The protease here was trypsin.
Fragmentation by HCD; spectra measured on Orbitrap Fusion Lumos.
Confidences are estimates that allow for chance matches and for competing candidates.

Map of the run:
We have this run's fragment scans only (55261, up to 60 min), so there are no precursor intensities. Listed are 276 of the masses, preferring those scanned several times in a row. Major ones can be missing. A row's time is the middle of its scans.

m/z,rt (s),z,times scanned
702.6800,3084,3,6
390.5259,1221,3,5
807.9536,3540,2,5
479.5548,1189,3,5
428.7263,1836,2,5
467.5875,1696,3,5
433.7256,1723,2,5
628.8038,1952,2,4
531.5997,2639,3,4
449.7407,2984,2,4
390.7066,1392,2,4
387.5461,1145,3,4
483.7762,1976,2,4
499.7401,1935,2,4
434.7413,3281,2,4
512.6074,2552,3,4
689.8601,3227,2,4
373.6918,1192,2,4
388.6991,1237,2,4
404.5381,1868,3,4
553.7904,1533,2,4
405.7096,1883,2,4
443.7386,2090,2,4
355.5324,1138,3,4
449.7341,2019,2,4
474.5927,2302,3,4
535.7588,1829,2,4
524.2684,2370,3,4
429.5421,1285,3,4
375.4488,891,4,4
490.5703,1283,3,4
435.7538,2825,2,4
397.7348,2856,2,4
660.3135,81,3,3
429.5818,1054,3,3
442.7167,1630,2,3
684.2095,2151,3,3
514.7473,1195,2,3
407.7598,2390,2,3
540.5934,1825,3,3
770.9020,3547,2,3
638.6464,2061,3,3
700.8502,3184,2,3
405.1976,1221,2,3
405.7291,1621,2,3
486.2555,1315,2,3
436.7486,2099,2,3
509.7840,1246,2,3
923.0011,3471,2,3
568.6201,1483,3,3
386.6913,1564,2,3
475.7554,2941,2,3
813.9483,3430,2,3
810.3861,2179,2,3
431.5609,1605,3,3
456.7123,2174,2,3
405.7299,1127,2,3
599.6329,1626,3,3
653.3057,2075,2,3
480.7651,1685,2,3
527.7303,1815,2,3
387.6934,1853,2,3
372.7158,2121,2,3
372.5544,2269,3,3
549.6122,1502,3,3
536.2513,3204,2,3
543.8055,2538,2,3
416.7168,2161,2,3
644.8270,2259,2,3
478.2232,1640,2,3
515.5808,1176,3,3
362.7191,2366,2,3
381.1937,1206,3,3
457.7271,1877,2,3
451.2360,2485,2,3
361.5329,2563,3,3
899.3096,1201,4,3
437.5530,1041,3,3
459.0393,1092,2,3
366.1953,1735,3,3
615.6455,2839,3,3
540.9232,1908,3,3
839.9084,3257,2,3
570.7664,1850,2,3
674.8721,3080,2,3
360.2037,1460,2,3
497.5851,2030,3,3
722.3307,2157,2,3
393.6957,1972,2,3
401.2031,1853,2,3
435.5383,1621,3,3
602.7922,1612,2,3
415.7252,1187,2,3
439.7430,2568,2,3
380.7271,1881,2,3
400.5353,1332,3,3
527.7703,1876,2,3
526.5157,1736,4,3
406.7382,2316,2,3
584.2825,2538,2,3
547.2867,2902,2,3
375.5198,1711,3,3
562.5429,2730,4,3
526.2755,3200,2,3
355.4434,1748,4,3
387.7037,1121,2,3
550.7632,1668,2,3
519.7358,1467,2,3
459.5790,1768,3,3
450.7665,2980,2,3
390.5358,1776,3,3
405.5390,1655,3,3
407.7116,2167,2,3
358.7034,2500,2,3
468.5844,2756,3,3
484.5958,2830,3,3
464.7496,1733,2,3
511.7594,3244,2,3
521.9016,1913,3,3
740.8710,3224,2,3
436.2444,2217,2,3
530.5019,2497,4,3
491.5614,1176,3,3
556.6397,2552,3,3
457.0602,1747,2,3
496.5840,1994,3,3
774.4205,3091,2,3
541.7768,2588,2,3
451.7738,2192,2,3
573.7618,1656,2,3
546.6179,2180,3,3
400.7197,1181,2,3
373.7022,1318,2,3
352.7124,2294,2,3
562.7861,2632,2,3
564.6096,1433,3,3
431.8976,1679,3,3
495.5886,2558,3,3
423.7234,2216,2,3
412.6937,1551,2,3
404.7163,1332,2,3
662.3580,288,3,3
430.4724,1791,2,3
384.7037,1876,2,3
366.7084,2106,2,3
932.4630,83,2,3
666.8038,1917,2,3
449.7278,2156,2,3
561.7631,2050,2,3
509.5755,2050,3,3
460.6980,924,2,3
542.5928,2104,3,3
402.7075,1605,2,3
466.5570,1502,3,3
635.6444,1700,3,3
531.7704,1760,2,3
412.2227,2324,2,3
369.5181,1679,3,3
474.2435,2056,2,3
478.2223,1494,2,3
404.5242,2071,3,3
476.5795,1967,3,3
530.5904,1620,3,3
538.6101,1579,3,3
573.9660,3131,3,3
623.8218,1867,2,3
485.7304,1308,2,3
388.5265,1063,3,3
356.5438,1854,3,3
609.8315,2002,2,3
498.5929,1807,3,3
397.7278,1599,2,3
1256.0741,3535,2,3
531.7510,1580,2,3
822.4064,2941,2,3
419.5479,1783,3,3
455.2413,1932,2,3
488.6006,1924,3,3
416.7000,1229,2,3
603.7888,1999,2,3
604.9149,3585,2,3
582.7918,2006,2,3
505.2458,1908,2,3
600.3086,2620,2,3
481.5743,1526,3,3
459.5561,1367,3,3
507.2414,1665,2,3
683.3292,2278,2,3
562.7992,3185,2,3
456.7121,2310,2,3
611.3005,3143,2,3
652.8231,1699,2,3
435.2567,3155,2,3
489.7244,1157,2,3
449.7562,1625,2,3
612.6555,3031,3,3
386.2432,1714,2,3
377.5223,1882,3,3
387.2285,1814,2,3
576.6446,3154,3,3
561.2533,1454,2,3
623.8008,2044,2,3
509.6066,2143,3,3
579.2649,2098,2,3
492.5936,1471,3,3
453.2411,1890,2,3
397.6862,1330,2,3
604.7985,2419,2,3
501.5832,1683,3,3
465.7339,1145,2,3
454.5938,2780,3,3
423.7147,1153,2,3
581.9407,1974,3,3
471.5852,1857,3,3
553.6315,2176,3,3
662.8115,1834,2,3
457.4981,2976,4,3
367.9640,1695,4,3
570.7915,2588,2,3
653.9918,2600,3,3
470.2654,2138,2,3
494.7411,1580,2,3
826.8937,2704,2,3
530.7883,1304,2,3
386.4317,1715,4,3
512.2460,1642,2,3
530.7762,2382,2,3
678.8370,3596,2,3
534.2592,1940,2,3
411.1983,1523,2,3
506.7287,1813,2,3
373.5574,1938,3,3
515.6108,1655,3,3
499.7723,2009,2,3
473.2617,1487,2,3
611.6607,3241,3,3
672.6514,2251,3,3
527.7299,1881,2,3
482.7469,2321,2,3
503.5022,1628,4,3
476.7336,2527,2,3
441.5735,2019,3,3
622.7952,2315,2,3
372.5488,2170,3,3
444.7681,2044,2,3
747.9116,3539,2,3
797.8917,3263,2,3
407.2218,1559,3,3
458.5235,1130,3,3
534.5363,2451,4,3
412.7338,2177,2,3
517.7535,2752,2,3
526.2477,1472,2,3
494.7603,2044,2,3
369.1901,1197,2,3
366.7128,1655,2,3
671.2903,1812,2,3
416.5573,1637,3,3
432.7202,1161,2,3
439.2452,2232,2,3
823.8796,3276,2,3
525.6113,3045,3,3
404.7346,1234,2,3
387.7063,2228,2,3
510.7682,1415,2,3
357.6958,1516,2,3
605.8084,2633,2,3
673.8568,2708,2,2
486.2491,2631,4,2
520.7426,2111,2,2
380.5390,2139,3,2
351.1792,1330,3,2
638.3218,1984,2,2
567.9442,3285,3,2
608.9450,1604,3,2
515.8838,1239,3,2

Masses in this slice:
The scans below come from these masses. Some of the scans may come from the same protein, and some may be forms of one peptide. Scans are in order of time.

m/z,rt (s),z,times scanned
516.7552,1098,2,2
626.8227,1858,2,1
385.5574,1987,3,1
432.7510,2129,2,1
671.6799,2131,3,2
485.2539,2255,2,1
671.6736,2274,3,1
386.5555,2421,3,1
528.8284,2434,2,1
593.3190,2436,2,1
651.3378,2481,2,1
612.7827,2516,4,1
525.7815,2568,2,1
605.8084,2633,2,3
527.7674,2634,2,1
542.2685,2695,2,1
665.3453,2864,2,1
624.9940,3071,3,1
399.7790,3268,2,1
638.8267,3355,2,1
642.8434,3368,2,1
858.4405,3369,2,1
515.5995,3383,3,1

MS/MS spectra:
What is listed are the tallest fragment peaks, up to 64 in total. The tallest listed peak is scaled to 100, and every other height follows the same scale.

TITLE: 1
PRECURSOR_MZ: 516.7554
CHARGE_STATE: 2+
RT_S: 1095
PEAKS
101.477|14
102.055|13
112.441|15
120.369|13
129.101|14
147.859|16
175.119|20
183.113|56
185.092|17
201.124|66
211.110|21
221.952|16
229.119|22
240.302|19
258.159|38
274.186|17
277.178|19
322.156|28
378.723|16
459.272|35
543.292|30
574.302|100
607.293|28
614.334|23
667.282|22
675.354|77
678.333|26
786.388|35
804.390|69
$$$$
Peptide: EVETN[Deamidated]GQVR
Posterior probability: 0.99
Ions assigned: 102.055: a1 | 175.119: y1 | 201.124: a2 | 211.110: b2-H2O | 229.119: b2 | 274.186: y2 | 459.272: y4 | 574.302: y5 | 675.354: y6 | 786.388: y7-H2O | 804.390: y7

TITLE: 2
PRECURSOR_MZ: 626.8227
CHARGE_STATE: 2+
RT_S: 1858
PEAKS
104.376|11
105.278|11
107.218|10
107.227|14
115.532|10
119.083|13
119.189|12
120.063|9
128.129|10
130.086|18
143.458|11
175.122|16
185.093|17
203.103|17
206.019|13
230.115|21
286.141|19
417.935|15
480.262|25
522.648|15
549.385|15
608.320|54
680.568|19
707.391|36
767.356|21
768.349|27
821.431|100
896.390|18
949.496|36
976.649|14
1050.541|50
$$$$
Peptide: TTTQNVQAYAR
Posterior probability: 0.99
Ions assigned: 175.122: y1 | 185.093: b2-H2O | 203.103: b2 | 230.115: internal-TQ | 286.141: b3-H2O | 480.262: y4 | 608.320: y5 | 707.391: y6 | 821.431: y7 | 949.496: y8 | 1050.541: y9

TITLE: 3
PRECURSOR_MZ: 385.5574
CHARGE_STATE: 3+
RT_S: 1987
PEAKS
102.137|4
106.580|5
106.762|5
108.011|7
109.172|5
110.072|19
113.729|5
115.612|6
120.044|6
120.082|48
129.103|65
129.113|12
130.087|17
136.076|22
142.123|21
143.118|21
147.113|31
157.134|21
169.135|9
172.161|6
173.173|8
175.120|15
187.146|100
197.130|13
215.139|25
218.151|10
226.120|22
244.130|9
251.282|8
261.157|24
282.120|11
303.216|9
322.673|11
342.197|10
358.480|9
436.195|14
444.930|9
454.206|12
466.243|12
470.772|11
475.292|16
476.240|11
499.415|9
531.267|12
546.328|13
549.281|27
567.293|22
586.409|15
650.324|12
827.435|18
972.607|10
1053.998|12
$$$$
Peptide: ITLGSHATINK
Posterior probability: 0.99
Ions assigned: 110.072: immonium H | 129.103: y1-H2O | 130.087: y1-NH3 | 147.113: y1 | 187.146: a2 | 197.130: b2-H2O | 215.139: b2 | 244.130: y2-NH3 | 261.157: y2 | 282.120: internal-GSH | 342.197: y6++ | 470.772: y9++ | 475.292: y4 | 546.328: y5 | 827.435: y8

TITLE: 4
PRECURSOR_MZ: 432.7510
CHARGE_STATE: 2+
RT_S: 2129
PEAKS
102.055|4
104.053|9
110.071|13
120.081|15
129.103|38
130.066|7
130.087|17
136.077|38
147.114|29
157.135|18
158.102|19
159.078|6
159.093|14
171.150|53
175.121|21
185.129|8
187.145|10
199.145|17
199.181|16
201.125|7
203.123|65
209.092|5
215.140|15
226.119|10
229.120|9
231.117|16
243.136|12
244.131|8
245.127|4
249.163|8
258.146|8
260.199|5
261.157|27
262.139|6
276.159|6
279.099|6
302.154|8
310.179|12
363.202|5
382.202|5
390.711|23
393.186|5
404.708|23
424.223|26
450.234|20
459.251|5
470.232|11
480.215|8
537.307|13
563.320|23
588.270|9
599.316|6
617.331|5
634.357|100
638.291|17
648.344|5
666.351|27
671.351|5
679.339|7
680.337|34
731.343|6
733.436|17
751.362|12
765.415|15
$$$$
Peptide: VVELYNK
Posterior probability: 0.90
Ions assigned: 102.055: immonium E | 129.103: y1-H2O | 130.087: y1-NH3 | 136.077: immonium Y | 147.114: y1 | 171.150: a2 | 199.145: b2 | 244.131: y2-NH3 | 261.157: y2 | 310.179: b3-H2O | 424.223: y3 | 537.307: y4 | 648.344: y5-H2O | 666.351: y5 | 765.415: y6

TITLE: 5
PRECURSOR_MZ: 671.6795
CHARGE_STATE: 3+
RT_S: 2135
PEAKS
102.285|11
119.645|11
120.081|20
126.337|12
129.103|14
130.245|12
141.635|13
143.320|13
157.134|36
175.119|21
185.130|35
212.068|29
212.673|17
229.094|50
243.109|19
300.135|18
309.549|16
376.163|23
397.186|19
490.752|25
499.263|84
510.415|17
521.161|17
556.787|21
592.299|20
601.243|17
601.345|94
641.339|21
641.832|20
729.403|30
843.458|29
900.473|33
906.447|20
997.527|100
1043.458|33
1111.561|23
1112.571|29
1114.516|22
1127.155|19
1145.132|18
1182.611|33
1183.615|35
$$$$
Peptide: IAGNNNFVANPGNQPSNKR at M+1
Posterior probability: 0.95
Ions assigned: 120.081: immonium F | 157.134: a2 | 175.119: y1 | 185.130: b2 | 229.094: internal-NN | 243.109: internal-NQ | 300.135: internal-GNQ | 376.163: internal-NNF | 397.186: internal-PGNQ | 490.752: y9-NH3++ | 499.263: y9++ | 601.345: y5 | 641.339: y12++ | 729.403: y6 | 843.458: y7 | 900.473: y8 | 997.527: y9 | 1111.561: y10 | 1112.571: b11 | 1182.611: y11 | 1183.615: y11 13C

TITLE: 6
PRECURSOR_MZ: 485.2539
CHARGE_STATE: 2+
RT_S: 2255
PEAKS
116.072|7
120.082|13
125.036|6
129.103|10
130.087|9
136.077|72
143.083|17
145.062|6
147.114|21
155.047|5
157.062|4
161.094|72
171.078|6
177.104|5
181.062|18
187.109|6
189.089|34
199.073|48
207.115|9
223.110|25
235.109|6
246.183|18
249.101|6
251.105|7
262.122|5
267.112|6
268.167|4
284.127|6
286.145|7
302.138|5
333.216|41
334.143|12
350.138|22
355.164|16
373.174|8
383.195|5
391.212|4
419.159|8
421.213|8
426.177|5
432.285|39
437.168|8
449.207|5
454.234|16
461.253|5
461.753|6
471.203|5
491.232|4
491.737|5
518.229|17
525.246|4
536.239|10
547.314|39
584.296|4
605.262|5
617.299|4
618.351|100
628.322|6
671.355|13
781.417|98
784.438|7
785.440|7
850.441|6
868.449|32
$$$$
Peptide: TSYADVSVK
Posterior probability: 0.99
Ions assigned: 129.103: y1-H2O | 130.087: y1-NH3 | 136.077: immonium Y | 147.114: y1 | 161.094: a2 | 171.078: b2-H2O | 187.109: internal-VS | 189.089: b2 | 207.115: internal-YA-CO | 223.110: internal-SY-CO | 235.109: internal-YA | 246.183: y2 | 251.105: internal-SY | 284.127: internal-DVS-H2O | 286.145: internal-ADV | 302.138: internal-DVS | 333.216: y3 | 334.143: b3-H2O | 350.138: internal-YAD | 373.174: internal-ADVS | 391.212: y7++ | 432.285: y4 | 437.168: internal-SYAD | 449.207: internal-YADV | 547.314: y5 | 618.351: y6 | 781.417: y7 | 850.441: y8-H2O | 868.449: y8

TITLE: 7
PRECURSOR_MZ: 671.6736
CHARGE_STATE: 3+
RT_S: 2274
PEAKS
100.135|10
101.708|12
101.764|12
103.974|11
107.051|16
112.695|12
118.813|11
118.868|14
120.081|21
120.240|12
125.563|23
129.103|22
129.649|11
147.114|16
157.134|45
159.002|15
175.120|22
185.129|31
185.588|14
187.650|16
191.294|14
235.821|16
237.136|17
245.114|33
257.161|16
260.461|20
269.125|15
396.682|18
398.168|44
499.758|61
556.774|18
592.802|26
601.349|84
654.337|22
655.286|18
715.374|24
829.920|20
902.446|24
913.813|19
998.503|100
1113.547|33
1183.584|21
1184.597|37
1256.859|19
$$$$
Peptide: IAGNNNFVANPGNQ[Deamidated]PSNKR
Posterior probability: 0.55
Competing matches: IAGNNNFVANPGN[Deamidated]QPSNKR [0.35]
Localization is not certain.
Ions assigned, assuming the first: 120.081: immonium F | 157.134: a2 | 175.120: y1 | 185.129: b2 | 269.125: internal-NPG | 398.168: internal-PGNQ[Deamidated] | 499.758: y9++ | 556.774: y10++ | 601.349: y5 | 715.374: y13++ | 998.503: y9 | 1183.584: y11

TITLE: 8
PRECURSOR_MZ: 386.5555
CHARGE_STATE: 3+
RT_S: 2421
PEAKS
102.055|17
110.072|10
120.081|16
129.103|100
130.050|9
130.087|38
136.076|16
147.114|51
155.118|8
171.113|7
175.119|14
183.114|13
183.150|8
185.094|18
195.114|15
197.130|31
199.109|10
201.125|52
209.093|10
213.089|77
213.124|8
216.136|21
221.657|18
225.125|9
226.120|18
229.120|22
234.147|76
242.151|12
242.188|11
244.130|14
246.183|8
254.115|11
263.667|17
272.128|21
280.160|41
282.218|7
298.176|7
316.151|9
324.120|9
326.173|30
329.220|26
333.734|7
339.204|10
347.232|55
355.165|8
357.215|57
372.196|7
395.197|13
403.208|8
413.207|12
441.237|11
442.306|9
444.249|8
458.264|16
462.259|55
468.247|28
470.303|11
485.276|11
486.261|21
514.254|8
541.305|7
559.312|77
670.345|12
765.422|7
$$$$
Peptide: IKDIEPDLSK
Posterior probability: 0.99
Ions assigned: 102.055: immonium E | 129.103: y1-H2O | 130.087: y1-NH3 | 147.114: y1 | 183.114: internal-LS-H2O | 185.094: internal-PD-CO | 201.125: internal-LS | 213.089: internal-PD | 216.136: y2-H2O | 229.120: internal-DI | 234.147: y2 | 242.188: b2 | 244.130: internal-KD | 280.160: y5++ | 316.151: internal-DLS | 326.173: internal-PDL | 329.220: a3 | 339.204: b3-H2O | 347.232: y3 | 357.215: b3 | 413.207: internal-PDLS | 442.306: a4 | 444.249: y4-H2O | 462.259: y4 | 470.303: b4 | 486.261: internal-KDIE | 541.305: y5-H2O | 559.312: y5 | 670.345: y6-H2O

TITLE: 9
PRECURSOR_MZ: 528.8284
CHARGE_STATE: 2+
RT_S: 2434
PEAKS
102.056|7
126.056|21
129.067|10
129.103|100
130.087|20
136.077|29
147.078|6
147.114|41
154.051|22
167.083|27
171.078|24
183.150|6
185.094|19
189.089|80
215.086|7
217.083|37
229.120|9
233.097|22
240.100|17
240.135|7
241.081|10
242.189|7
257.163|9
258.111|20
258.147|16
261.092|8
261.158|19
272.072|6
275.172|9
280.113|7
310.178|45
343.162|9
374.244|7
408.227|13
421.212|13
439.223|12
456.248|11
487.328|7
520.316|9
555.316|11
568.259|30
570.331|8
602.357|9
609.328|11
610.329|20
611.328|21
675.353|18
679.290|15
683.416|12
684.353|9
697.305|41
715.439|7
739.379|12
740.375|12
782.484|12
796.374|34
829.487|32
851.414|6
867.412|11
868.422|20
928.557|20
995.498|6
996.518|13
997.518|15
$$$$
Peptide: KVNIDLVQK
Posterior probability: 0.99
Ions assigned: 129.103: y1-H2O | 130.087: y1-NH3 | 147.114: y1 | 257.163: y2-H2O | 258.147: y2-NH3 | 275.172: y2 | 374.244: y3 | 487.328: y4 | 520.316: p-NH3++ | 570.331: b5 | 602.357: y5 | 683.416: b6 | 715.439: y6 | 782.484: b7 | 829.487: y7 | 928.557: y8
Likely co-fragmented peptide: EMVEC[Carbamidomethyl]FNK (2+), giving 261.092: b2 | 261.158: y2 | 408.227: y3 | 568.259: y4 | 697.305: y5 | 796.374: y6

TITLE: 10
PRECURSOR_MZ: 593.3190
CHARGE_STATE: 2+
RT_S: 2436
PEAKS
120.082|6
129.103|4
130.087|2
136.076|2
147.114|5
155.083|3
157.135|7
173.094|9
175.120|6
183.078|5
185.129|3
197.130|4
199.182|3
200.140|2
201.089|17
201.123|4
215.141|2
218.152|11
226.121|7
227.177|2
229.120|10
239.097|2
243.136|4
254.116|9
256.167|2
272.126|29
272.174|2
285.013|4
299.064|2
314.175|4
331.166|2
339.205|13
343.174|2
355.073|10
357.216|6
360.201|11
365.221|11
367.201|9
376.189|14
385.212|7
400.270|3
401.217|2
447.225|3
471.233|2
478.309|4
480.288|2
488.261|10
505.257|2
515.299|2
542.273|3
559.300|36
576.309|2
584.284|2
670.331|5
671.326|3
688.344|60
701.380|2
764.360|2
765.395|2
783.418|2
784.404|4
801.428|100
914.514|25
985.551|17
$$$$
Peptide: EAAILEAQGQR
Posterior probability: 0.99
Ions assigned: 157.135: internal-AI-CO | 173.094: a2 | 175.120: y1 | 183.078: b2-H2O | 185.129: internal-AI | 199.182: internal-IL-CO | 201.089: b2 | 215.141: internal-LE-CO | 227.177: internal-IL | 243.136: internal-LE | 254.116: b3-H2O | 256.167: internal-AAI | 272.126: b3 | 314.175: internal-LEA | 343.174: y3-NH3 | 357.216: a4 | 360.201: y3 | 367.201: b4-H2O | 385.212: b4 | 401.217: y7++ | 471.233: y4-NH3 | 480.288: b5-H2O | 488.261: y4 | 542.273: y5-NH3 | 559.300: y5 | 670.331: y6-H2O | 688.344: y6 | 783.418: y7-H2O | 784.404: y7-NH3 | 801.428: y7 | 914.514: y8 | 985.551: y9

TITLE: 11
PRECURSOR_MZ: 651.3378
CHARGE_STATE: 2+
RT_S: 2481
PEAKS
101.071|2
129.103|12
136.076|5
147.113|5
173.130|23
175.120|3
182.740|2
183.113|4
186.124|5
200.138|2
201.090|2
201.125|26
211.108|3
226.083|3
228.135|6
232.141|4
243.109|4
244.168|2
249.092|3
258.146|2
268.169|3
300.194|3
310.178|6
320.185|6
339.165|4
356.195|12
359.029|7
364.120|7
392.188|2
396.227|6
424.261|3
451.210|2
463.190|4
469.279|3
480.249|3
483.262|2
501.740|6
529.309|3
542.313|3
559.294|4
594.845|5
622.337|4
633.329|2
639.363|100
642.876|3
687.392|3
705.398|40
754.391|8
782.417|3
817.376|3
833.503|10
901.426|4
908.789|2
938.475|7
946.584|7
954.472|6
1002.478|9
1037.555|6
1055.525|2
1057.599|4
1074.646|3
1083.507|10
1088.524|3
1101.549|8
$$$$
Peptide: TVVTM[Oxidation]DPPNVGR
Posterior probability: 0.99
Ions assigned: 173.130: a2 | 175.120: y1 | 183.113: b2-H2O | 201.125: b2 | 232.141: y2 | 249.092: internal-TM[Oxidation] | 300.194: b3 | 320.185: y6++ | 364.120: internal-TM[Oxidation]D | 463.190: internal-VTM[Oxidation]D | 501.740: y9++ | 542.313: y5 | 622.337: y6-NH3 | 639.363: y6 | 754.391: y7 | 901.426: y8 | 938.475: y9-CH4SO | 1002.478: y9 | 1101.549: y10

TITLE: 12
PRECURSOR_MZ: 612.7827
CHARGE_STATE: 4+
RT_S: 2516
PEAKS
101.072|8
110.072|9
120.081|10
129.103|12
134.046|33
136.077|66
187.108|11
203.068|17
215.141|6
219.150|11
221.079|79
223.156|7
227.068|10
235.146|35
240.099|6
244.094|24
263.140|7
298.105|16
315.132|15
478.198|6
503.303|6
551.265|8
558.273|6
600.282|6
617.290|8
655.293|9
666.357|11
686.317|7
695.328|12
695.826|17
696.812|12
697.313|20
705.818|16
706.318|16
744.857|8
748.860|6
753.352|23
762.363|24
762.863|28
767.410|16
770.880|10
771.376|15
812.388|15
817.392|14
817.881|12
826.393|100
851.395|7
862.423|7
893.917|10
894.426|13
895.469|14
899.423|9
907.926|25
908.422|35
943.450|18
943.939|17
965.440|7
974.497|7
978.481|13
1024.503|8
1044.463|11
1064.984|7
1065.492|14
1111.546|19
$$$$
Peptide: YVGTHEYGHHQTLQYAQDVSD
Posterior probability: 0.99
Ions assigned: 101.072: immonium Q | 110.072: immonium H | 134.046: y1 | 136.077: immonium Y | 187.108: internal-VS | 203.068: y2-H2O | 215.141: internal-TL | 221.079: y2 | 235.146: a2 | 244.094: internal-QD | 263.140: b2 | 315.132: internal-AQD | 478.198: internal-YAQD | 551.265: b14+++ | 558.273: b5 | 655.293: b11++ | 696.812: b12-H2O++ | 697.313: b12-NH3++ | 705.818: b12++ | 706.318: b12++ 13C | 753.352: b13-H2O++ | 762.363: b13++ | 762.863: b13++ 13C | 817.392: b14-H2O++ | 817.881: b14-NH3++ | 826.393: b14++ | 907.926: b15++ | 908.422: b15++ 13C | 943.450: b16++ | 1044.463: b9 | 1064.984: b18++ | 1065.492: b18++ 13C

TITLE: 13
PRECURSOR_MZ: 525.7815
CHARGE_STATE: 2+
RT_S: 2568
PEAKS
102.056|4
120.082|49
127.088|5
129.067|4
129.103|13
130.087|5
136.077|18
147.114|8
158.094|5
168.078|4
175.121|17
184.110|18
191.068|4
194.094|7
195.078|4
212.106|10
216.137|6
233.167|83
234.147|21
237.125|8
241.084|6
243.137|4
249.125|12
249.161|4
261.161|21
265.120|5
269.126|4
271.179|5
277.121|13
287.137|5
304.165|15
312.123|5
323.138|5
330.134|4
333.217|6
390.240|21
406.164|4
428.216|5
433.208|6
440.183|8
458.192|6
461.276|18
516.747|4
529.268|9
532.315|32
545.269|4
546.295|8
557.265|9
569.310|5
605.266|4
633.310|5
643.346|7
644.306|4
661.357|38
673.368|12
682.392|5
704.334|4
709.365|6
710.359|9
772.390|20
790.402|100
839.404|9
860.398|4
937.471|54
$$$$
Peptide: IFEEAAGVSK
Posterior probability: 0.99
Ions assigned: 102.056: immonium E | 120.082: immonium F | 129.067: internal-AG | 129.103: y1-H2O | 130.087: y1-NH3 | 147.114: y1 | 216.137: y2-H2O | 233.167: a2 | 234.147: y2 | 249.125: internal-FE-CO | 261.161: b2 | 277.121: internal-FE | 312.123: internal-EEA-H2O | 330.134: internal-EEA | 333.217: y3 | 390.240: y4 | 406.164: internal-FEE | 461.276: y5 | 532.315: y6 | 643.346: y7-H2O | 661.357: y7 | 772.390: y8-H2O | 790.402: y8 | 937.471: y9

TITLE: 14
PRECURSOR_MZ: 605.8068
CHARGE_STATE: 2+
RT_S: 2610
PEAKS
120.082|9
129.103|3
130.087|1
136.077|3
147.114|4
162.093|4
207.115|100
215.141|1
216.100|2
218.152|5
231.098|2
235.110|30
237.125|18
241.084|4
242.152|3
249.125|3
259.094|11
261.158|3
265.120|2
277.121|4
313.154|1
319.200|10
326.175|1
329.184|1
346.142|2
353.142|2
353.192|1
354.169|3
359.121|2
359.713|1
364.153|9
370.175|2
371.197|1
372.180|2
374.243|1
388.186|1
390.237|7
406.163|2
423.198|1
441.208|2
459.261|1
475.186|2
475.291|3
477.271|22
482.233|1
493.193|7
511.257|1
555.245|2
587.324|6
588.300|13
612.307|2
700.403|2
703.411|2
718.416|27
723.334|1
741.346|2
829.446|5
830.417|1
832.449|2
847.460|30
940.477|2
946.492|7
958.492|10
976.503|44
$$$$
Peptide: SFEEIQSATAK
Posterior probability: 0.99
Ions assigned: 120.082: immonium F | 129.103: y1-H2O | 130.087: y1-NH3 | 147.114: y1 | 207.115: a2 | 216.100: internal-QS | 218.152: y2 | 231.098: internal-EE-CO | 235.110: b2 | 241.084: internal-EE-H2O | 242.152: internal-IQ | 249.125: internal-FE-CO | 259.094: internal-EE | 277.121: internal-FE | 319.200: y3 | 329.184: internal-IQS | 346.142: b3-H2O | 354.169: internal-EEI-H2O | 359.713: y7++ | 364.153: b3 | 371.197: internal-EIQ | 372.180: internal-EEI | 388.186: internal-QSAT | 390.237: y4 | 406.163: internal-FEE | 459.261: y5-H2O | 475.186: b4-H2O | 477.271: y5 | 493.193: b4 | 587.324: y6-H2O | 588.300: y6-NH3 | 700.403: y7-H2O | 718.416: y7 | 829.446: y8-H2O | 847.460: y8 | 958.492: y9-H2O | 976.503: y9

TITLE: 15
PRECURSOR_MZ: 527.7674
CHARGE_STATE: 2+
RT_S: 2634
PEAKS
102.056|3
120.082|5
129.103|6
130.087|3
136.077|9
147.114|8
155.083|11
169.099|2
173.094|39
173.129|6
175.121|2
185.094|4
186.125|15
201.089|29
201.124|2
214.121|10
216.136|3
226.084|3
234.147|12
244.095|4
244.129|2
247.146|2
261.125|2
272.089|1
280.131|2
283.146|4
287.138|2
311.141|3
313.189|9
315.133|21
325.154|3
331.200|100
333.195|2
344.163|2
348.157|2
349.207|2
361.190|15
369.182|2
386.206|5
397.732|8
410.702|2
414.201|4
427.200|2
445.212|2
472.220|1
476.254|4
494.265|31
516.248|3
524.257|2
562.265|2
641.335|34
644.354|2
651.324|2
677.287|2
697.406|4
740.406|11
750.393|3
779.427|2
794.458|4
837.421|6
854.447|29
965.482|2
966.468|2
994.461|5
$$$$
Peptide: AENVFYPSK
Posterior probability: 0.99
Ions assigned: 102.056: immonium E | 120.082: immonium F | 129.103: y1-H2O | 130.087: y1-NH3 | 136.077: immonium Y | 147.114: y1 | 173.094: a2 | 185.094: internal-PS | 186.125: internal-NV-CO | 201.089: b2 | 214.121: internal-NV | 216.136: y2-H2O | 226.084: internal-EN-H2O | 234.147: y2 | 244.095: internal-EN | 247.146: internal-VF | 261.125: internal-YP | 283.146: internal-FY-CO | 287.138: a3 | 311.141: internal-FY | 313.189: y3-H2O | 315.133: b3 | 331.200: y3 | 348.157: internal-YPS | 361.190: internal-NVF | 386.206: a4 | 414.201: b4 | 476.254: y4-H2O | 494.265: y4 | 524.257: internal-NVFY | 641.335: y5 | 740.406: y6 | 837.421: y7-NH3 | 854.447: y7 | 965.482: y8-H2O | 966.468: y8-NH3

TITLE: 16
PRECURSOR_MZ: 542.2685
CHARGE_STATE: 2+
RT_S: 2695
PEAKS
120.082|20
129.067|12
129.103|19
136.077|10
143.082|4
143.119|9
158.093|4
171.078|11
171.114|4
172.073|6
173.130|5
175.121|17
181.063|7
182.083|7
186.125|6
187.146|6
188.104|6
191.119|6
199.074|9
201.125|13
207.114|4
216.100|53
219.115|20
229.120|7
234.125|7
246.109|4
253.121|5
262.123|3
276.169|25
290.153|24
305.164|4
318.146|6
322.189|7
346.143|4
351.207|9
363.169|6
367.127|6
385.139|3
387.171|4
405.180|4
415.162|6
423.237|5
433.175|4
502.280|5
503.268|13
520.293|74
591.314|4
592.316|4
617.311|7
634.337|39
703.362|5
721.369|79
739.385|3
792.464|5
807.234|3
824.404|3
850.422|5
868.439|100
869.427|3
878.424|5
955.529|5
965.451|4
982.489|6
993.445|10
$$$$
Peptide: TNFSNPTFR
Posterior probability: 0.99
Ions assigned: 120.082: immonium F | 158.093: y1-NH3 | 175.121: y1 | 188.104: a2 | 199.074: b2-NH3 | 216.100: b2 | 234.125: internal-NF-CO | 262.123: internal-NF | 305.164: y2-NH3 | 322.189: y2 | 346.143: b3-NH3 | 363.169: b3 | 423.237: y3 | 433.175: b4-NH3 | 502.280: y4-H2O | 503.268: y4-NH3 | 520.293: y4 | 617.311: y5-NH3 | 634.337: y5 | 703.362: y6-H2O | 721.369: y6 | 850.422: y7-H2O | 868.439: y7 | 965.451: y8-NH3 | 982.489: y8

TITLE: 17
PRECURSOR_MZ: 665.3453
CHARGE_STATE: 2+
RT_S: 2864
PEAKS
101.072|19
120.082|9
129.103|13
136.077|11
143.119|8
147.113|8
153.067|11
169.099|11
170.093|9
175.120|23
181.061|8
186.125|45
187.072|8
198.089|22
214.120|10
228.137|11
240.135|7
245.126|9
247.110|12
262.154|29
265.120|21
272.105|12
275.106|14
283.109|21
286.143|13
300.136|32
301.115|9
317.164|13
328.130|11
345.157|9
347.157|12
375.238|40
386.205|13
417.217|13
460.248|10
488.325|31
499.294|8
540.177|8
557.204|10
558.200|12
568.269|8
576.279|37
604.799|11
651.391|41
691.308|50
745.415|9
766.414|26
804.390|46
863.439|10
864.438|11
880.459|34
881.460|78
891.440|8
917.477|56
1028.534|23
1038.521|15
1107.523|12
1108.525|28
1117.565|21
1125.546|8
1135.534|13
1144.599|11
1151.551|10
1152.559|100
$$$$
Peptide: NVNEQLEDLQK
Posterior probability: 0.50
Ions assigned: 101.072: immonium Q | 129.103: y1-H2O | 147.113: y1 | 186.125: a2 | 214.120: b2 | 745.415: y6

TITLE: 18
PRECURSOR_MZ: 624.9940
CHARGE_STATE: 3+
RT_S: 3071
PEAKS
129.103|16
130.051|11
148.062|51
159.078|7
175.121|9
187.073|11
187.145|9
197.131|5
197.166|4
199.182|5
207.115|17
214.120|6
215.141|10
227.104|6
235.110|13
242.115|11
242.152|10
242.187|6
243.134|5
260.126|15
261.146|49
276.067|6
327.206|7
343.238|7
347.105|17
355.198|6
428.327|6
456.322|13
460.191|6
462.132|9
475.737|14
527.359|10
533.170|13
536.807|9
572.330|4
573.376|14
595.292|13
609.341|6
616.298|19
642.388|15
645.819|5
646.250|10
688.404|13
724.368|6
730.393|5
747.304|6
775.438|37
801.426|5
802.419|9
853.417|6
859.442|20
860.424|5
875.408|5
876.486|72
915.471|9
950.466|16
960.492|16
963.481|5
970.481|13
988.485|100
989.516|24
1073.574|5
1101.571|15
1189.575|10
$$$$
Peptide: IQLIDTPESSDINKDGK
Posterior probability: 0.90
Ions assigned: 129.103: y1-H2O | 242.152: b2 | 595.292: y11++ | 645.819: y12++ | 963.481: y9 | 1189.575: y11

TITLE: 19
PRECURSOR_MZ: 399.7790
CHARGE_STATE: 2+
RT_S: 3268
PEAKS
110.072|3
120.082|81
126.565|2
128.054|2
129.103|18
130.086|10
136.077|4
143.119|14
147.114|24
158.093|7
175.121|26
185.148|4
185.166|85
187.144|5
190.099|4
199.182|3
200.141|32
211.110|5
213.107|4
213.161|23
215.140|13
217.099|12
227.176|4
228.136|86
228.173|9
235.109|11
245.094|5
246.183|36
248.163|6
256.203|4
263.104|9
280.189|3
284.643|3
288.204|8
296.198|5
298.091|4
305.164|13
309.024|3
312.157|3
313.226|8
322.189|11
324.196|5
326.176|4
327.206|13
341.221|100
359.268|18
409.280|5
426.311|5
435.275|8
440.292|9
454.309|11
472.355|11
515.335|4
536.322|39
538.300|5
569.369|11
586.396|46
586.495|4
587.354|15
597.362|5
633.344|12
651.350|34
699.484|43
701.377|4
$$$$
Peptide: VLNLIVK
Posterior probability: 0.99
Ions assigned: 129.103: y1-H2O | 130.086: y1-NH3 | 147.114: y1 | 185.166: a2 | 213.161: b2 | 228.173: y2-H2O | 246.183: y2 | 327.206: b3 | 341.221: internal-LNL | 359.268: y3 | 440.292: b4 | 454.309: internal-LNLI | 472.355: y4 | 569.369: y5-NH3 | 586.396: y5 | 699.484: y6

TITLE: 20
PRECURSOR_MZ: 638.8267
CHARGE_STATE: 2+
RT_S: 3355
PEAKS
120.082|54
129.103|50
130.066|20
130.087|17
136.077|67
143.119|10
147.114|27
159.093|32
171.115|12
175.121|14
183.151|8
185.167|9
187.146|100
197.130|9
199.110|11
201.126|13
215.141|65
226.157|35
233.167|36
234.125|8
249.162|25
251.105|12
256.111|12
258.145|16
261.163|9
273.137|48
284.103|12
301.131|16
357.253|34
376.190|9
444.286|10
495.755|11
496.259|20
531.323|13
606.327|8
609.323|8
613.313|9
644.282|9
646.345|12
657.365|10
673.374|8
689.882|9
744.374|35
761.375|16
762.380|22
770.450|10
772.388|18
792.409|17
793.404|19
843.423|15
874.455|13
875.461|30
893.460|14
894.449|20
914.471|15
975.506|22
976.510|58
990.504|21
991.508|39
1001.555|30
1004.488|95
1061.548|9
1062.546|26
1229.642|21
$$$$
Peptide: NWTLDDSSPLK at M+1
Posterior probability: 0.90
Ions assigned: 129.103: y1-H2O | 130.087: y1-NH3 | 147.114: y1 | 159.093: immonium W | 273.137: a2 | 284.103: b2-NH3 | 301.131: b2 | 357.253: y3 | 444.286: y4 | 531.323: y5 | 646.345: y6 | 761.375: y7 | 762.380: y7 13C | 874.455: y8 | 875.461: y8 13C | 975.506: y9 | 976.510: y9 13C

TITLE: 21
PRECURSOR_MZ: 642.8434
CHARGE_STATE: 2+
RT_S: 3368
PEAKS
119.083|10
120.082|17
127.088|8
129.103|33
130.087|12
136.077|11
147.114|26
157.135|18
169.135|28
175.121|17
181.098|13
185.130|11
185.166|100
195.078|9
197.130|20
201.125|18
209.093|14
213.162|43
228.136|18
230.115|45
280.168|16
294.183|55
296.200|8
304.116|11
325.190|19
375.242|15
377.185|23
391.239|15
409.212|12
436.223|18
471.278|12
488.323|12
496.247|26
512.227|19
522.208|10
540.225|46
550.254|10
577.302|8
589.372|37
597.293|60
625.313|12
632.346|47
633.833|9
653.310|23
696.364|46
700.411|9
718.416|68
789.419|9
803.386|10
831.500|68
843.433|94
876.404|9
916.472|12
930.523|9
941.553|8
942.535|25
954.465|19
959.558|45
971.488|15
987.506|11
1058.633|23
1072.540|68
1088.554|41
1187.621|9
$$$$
Peptide: LVTQFVTSDFK
Posterior probability: 0.90
Ions assigned: 120.082: immonium F | 129.103: y1-H2O | 130.087: y1-NH3 | 147.114: y1 | 185.166: a2 | 213.162: b2 | 294.183: y2 | 296.200: b3-H2O | 304.116: internal-TSD | 377.185: internal-TQF | 409.212: y3 | 496.247: y4 | 577.302: y10-H2O++ | 597.293: y5 | 696.364: y6 | 843.433: y7 | 954.465: y8-NH3 | 971.488: y8 | 1072.540: y9

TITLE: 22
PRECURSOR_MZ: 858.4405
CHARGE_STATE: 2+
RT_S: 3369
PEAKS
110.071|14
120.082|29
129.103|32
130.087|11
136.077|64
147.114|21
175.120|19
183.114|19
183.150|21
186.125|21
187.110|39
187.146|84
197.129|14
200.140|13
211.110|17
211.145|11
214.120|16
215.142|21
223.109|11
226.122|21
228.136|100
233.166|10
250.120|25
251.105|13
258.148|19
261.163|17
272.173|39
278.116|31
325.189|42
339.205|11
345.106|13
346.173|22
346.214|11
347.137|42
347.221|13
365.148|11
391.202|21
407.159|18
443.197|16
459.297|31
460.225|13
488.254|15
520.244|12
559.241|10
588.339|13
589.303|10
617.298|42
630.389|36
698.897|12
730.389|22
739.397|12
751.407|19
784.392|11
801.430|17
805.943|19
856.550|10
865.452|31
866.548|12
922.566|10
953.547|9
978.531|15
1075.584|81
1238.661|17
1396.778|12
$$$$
Peptide: INYSYPINYELAQK
Posterior probability: 0.99
Ions assigned: 129.103: y1-H2O | 130.087: y1-NH3 | 136.077: immonium Y | 147.114: y1 | 200.140: a2 | 211.110: b2-NH3 | 228.136: b2 | 258.148: y2-NH3 | 325.189: internal-PIN | 346.214: y3 | 347.137: internal-NYS-H2O | 365.148: internal-NYS | 391.202: b3 | 407.159: internal-NYE | 459.297: y4 | 460.225: b4-H2O | 488.254: internal-YPIN | 520.244: internal-INYE | 588.339: y5 | 617.298: internal-PINYE | 730.389: internal-PINYEL | 751.407: y6 | 865.452: y7 | 978.531: y8 | 1075.584: y9 | 1238.661: y10

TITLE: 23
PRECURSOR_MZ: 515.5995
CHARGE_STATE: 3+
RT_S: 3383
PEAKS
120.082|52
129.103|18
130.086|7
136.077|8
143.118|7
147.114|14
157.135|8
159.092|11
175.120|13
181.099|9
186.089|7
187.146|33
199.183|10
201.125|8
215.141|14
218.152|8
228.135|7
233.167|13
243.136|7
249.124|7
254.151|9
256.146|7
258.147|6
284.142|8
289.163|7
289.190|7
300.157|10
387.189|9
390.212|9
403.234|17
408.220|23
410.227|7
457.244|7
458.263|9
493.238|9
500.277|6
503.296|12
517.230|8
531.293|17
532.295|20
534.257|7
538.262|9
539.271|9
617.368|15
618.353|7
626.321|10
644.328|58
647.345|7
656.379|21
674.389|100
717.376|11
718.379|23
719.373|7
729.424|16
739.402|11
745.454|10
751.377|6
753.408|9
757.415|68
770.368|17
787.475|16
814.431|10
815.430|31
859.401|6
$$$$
Peptide: DLHSLGQFIQDGSK
Posterior probability: 0.90
Ions assigned: 120.082: immonium F | 129.103: y1-H2O | 130.086: y1-NH3 | 147.114: y1 | 201.125: a2 | 517.230: y5-NH3 | 534.257: y5 | 647.345: y6 | 751.377: b7

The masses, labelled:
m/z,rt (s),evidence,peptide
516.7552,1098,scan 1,EVETN[Deamidated]GQVR
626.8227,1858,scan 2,TTTQNVQAYAR
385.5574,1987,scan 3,ITLGSHATINK
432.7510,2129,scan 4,VVELYNK
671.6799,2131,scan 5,IAGNNNFVANPGNQPSNKR at M+1
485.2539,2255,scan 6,TSYADVSVK
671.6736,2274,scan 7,IAGNNNFVANPGNQ[Deamidated]PSNKR (site uncertain)
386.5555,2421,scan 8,IKDIEPDLSK
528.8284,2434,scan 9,KVNIDLVQK
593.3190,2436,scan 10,EAAILEAQGQR
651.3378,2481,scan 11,TVVTM[Oxidation]DPPNVGR
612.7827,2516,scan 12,YVGTHEYGHHQTLQYAQDVSD
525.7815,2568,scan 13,IFEEAAGVSK
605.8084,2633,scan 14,SFEEIQSATAK
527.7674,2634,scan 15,AENVFYPSK
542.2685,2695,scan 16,TNFSNPTFR
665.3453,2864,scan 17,NVNEQLEDLQK (only a guess)
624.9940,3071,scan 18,IQLIDTPESSDINKDGK
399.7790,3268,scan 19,VLNLIVK
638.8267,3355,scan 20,NWTLDDSSPLK at M+1
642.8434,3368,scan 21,LVTQFVTSDFK
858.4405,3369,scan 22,INYSYPINYELAQK
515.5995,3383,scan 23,DLHSLGQFIQDGSK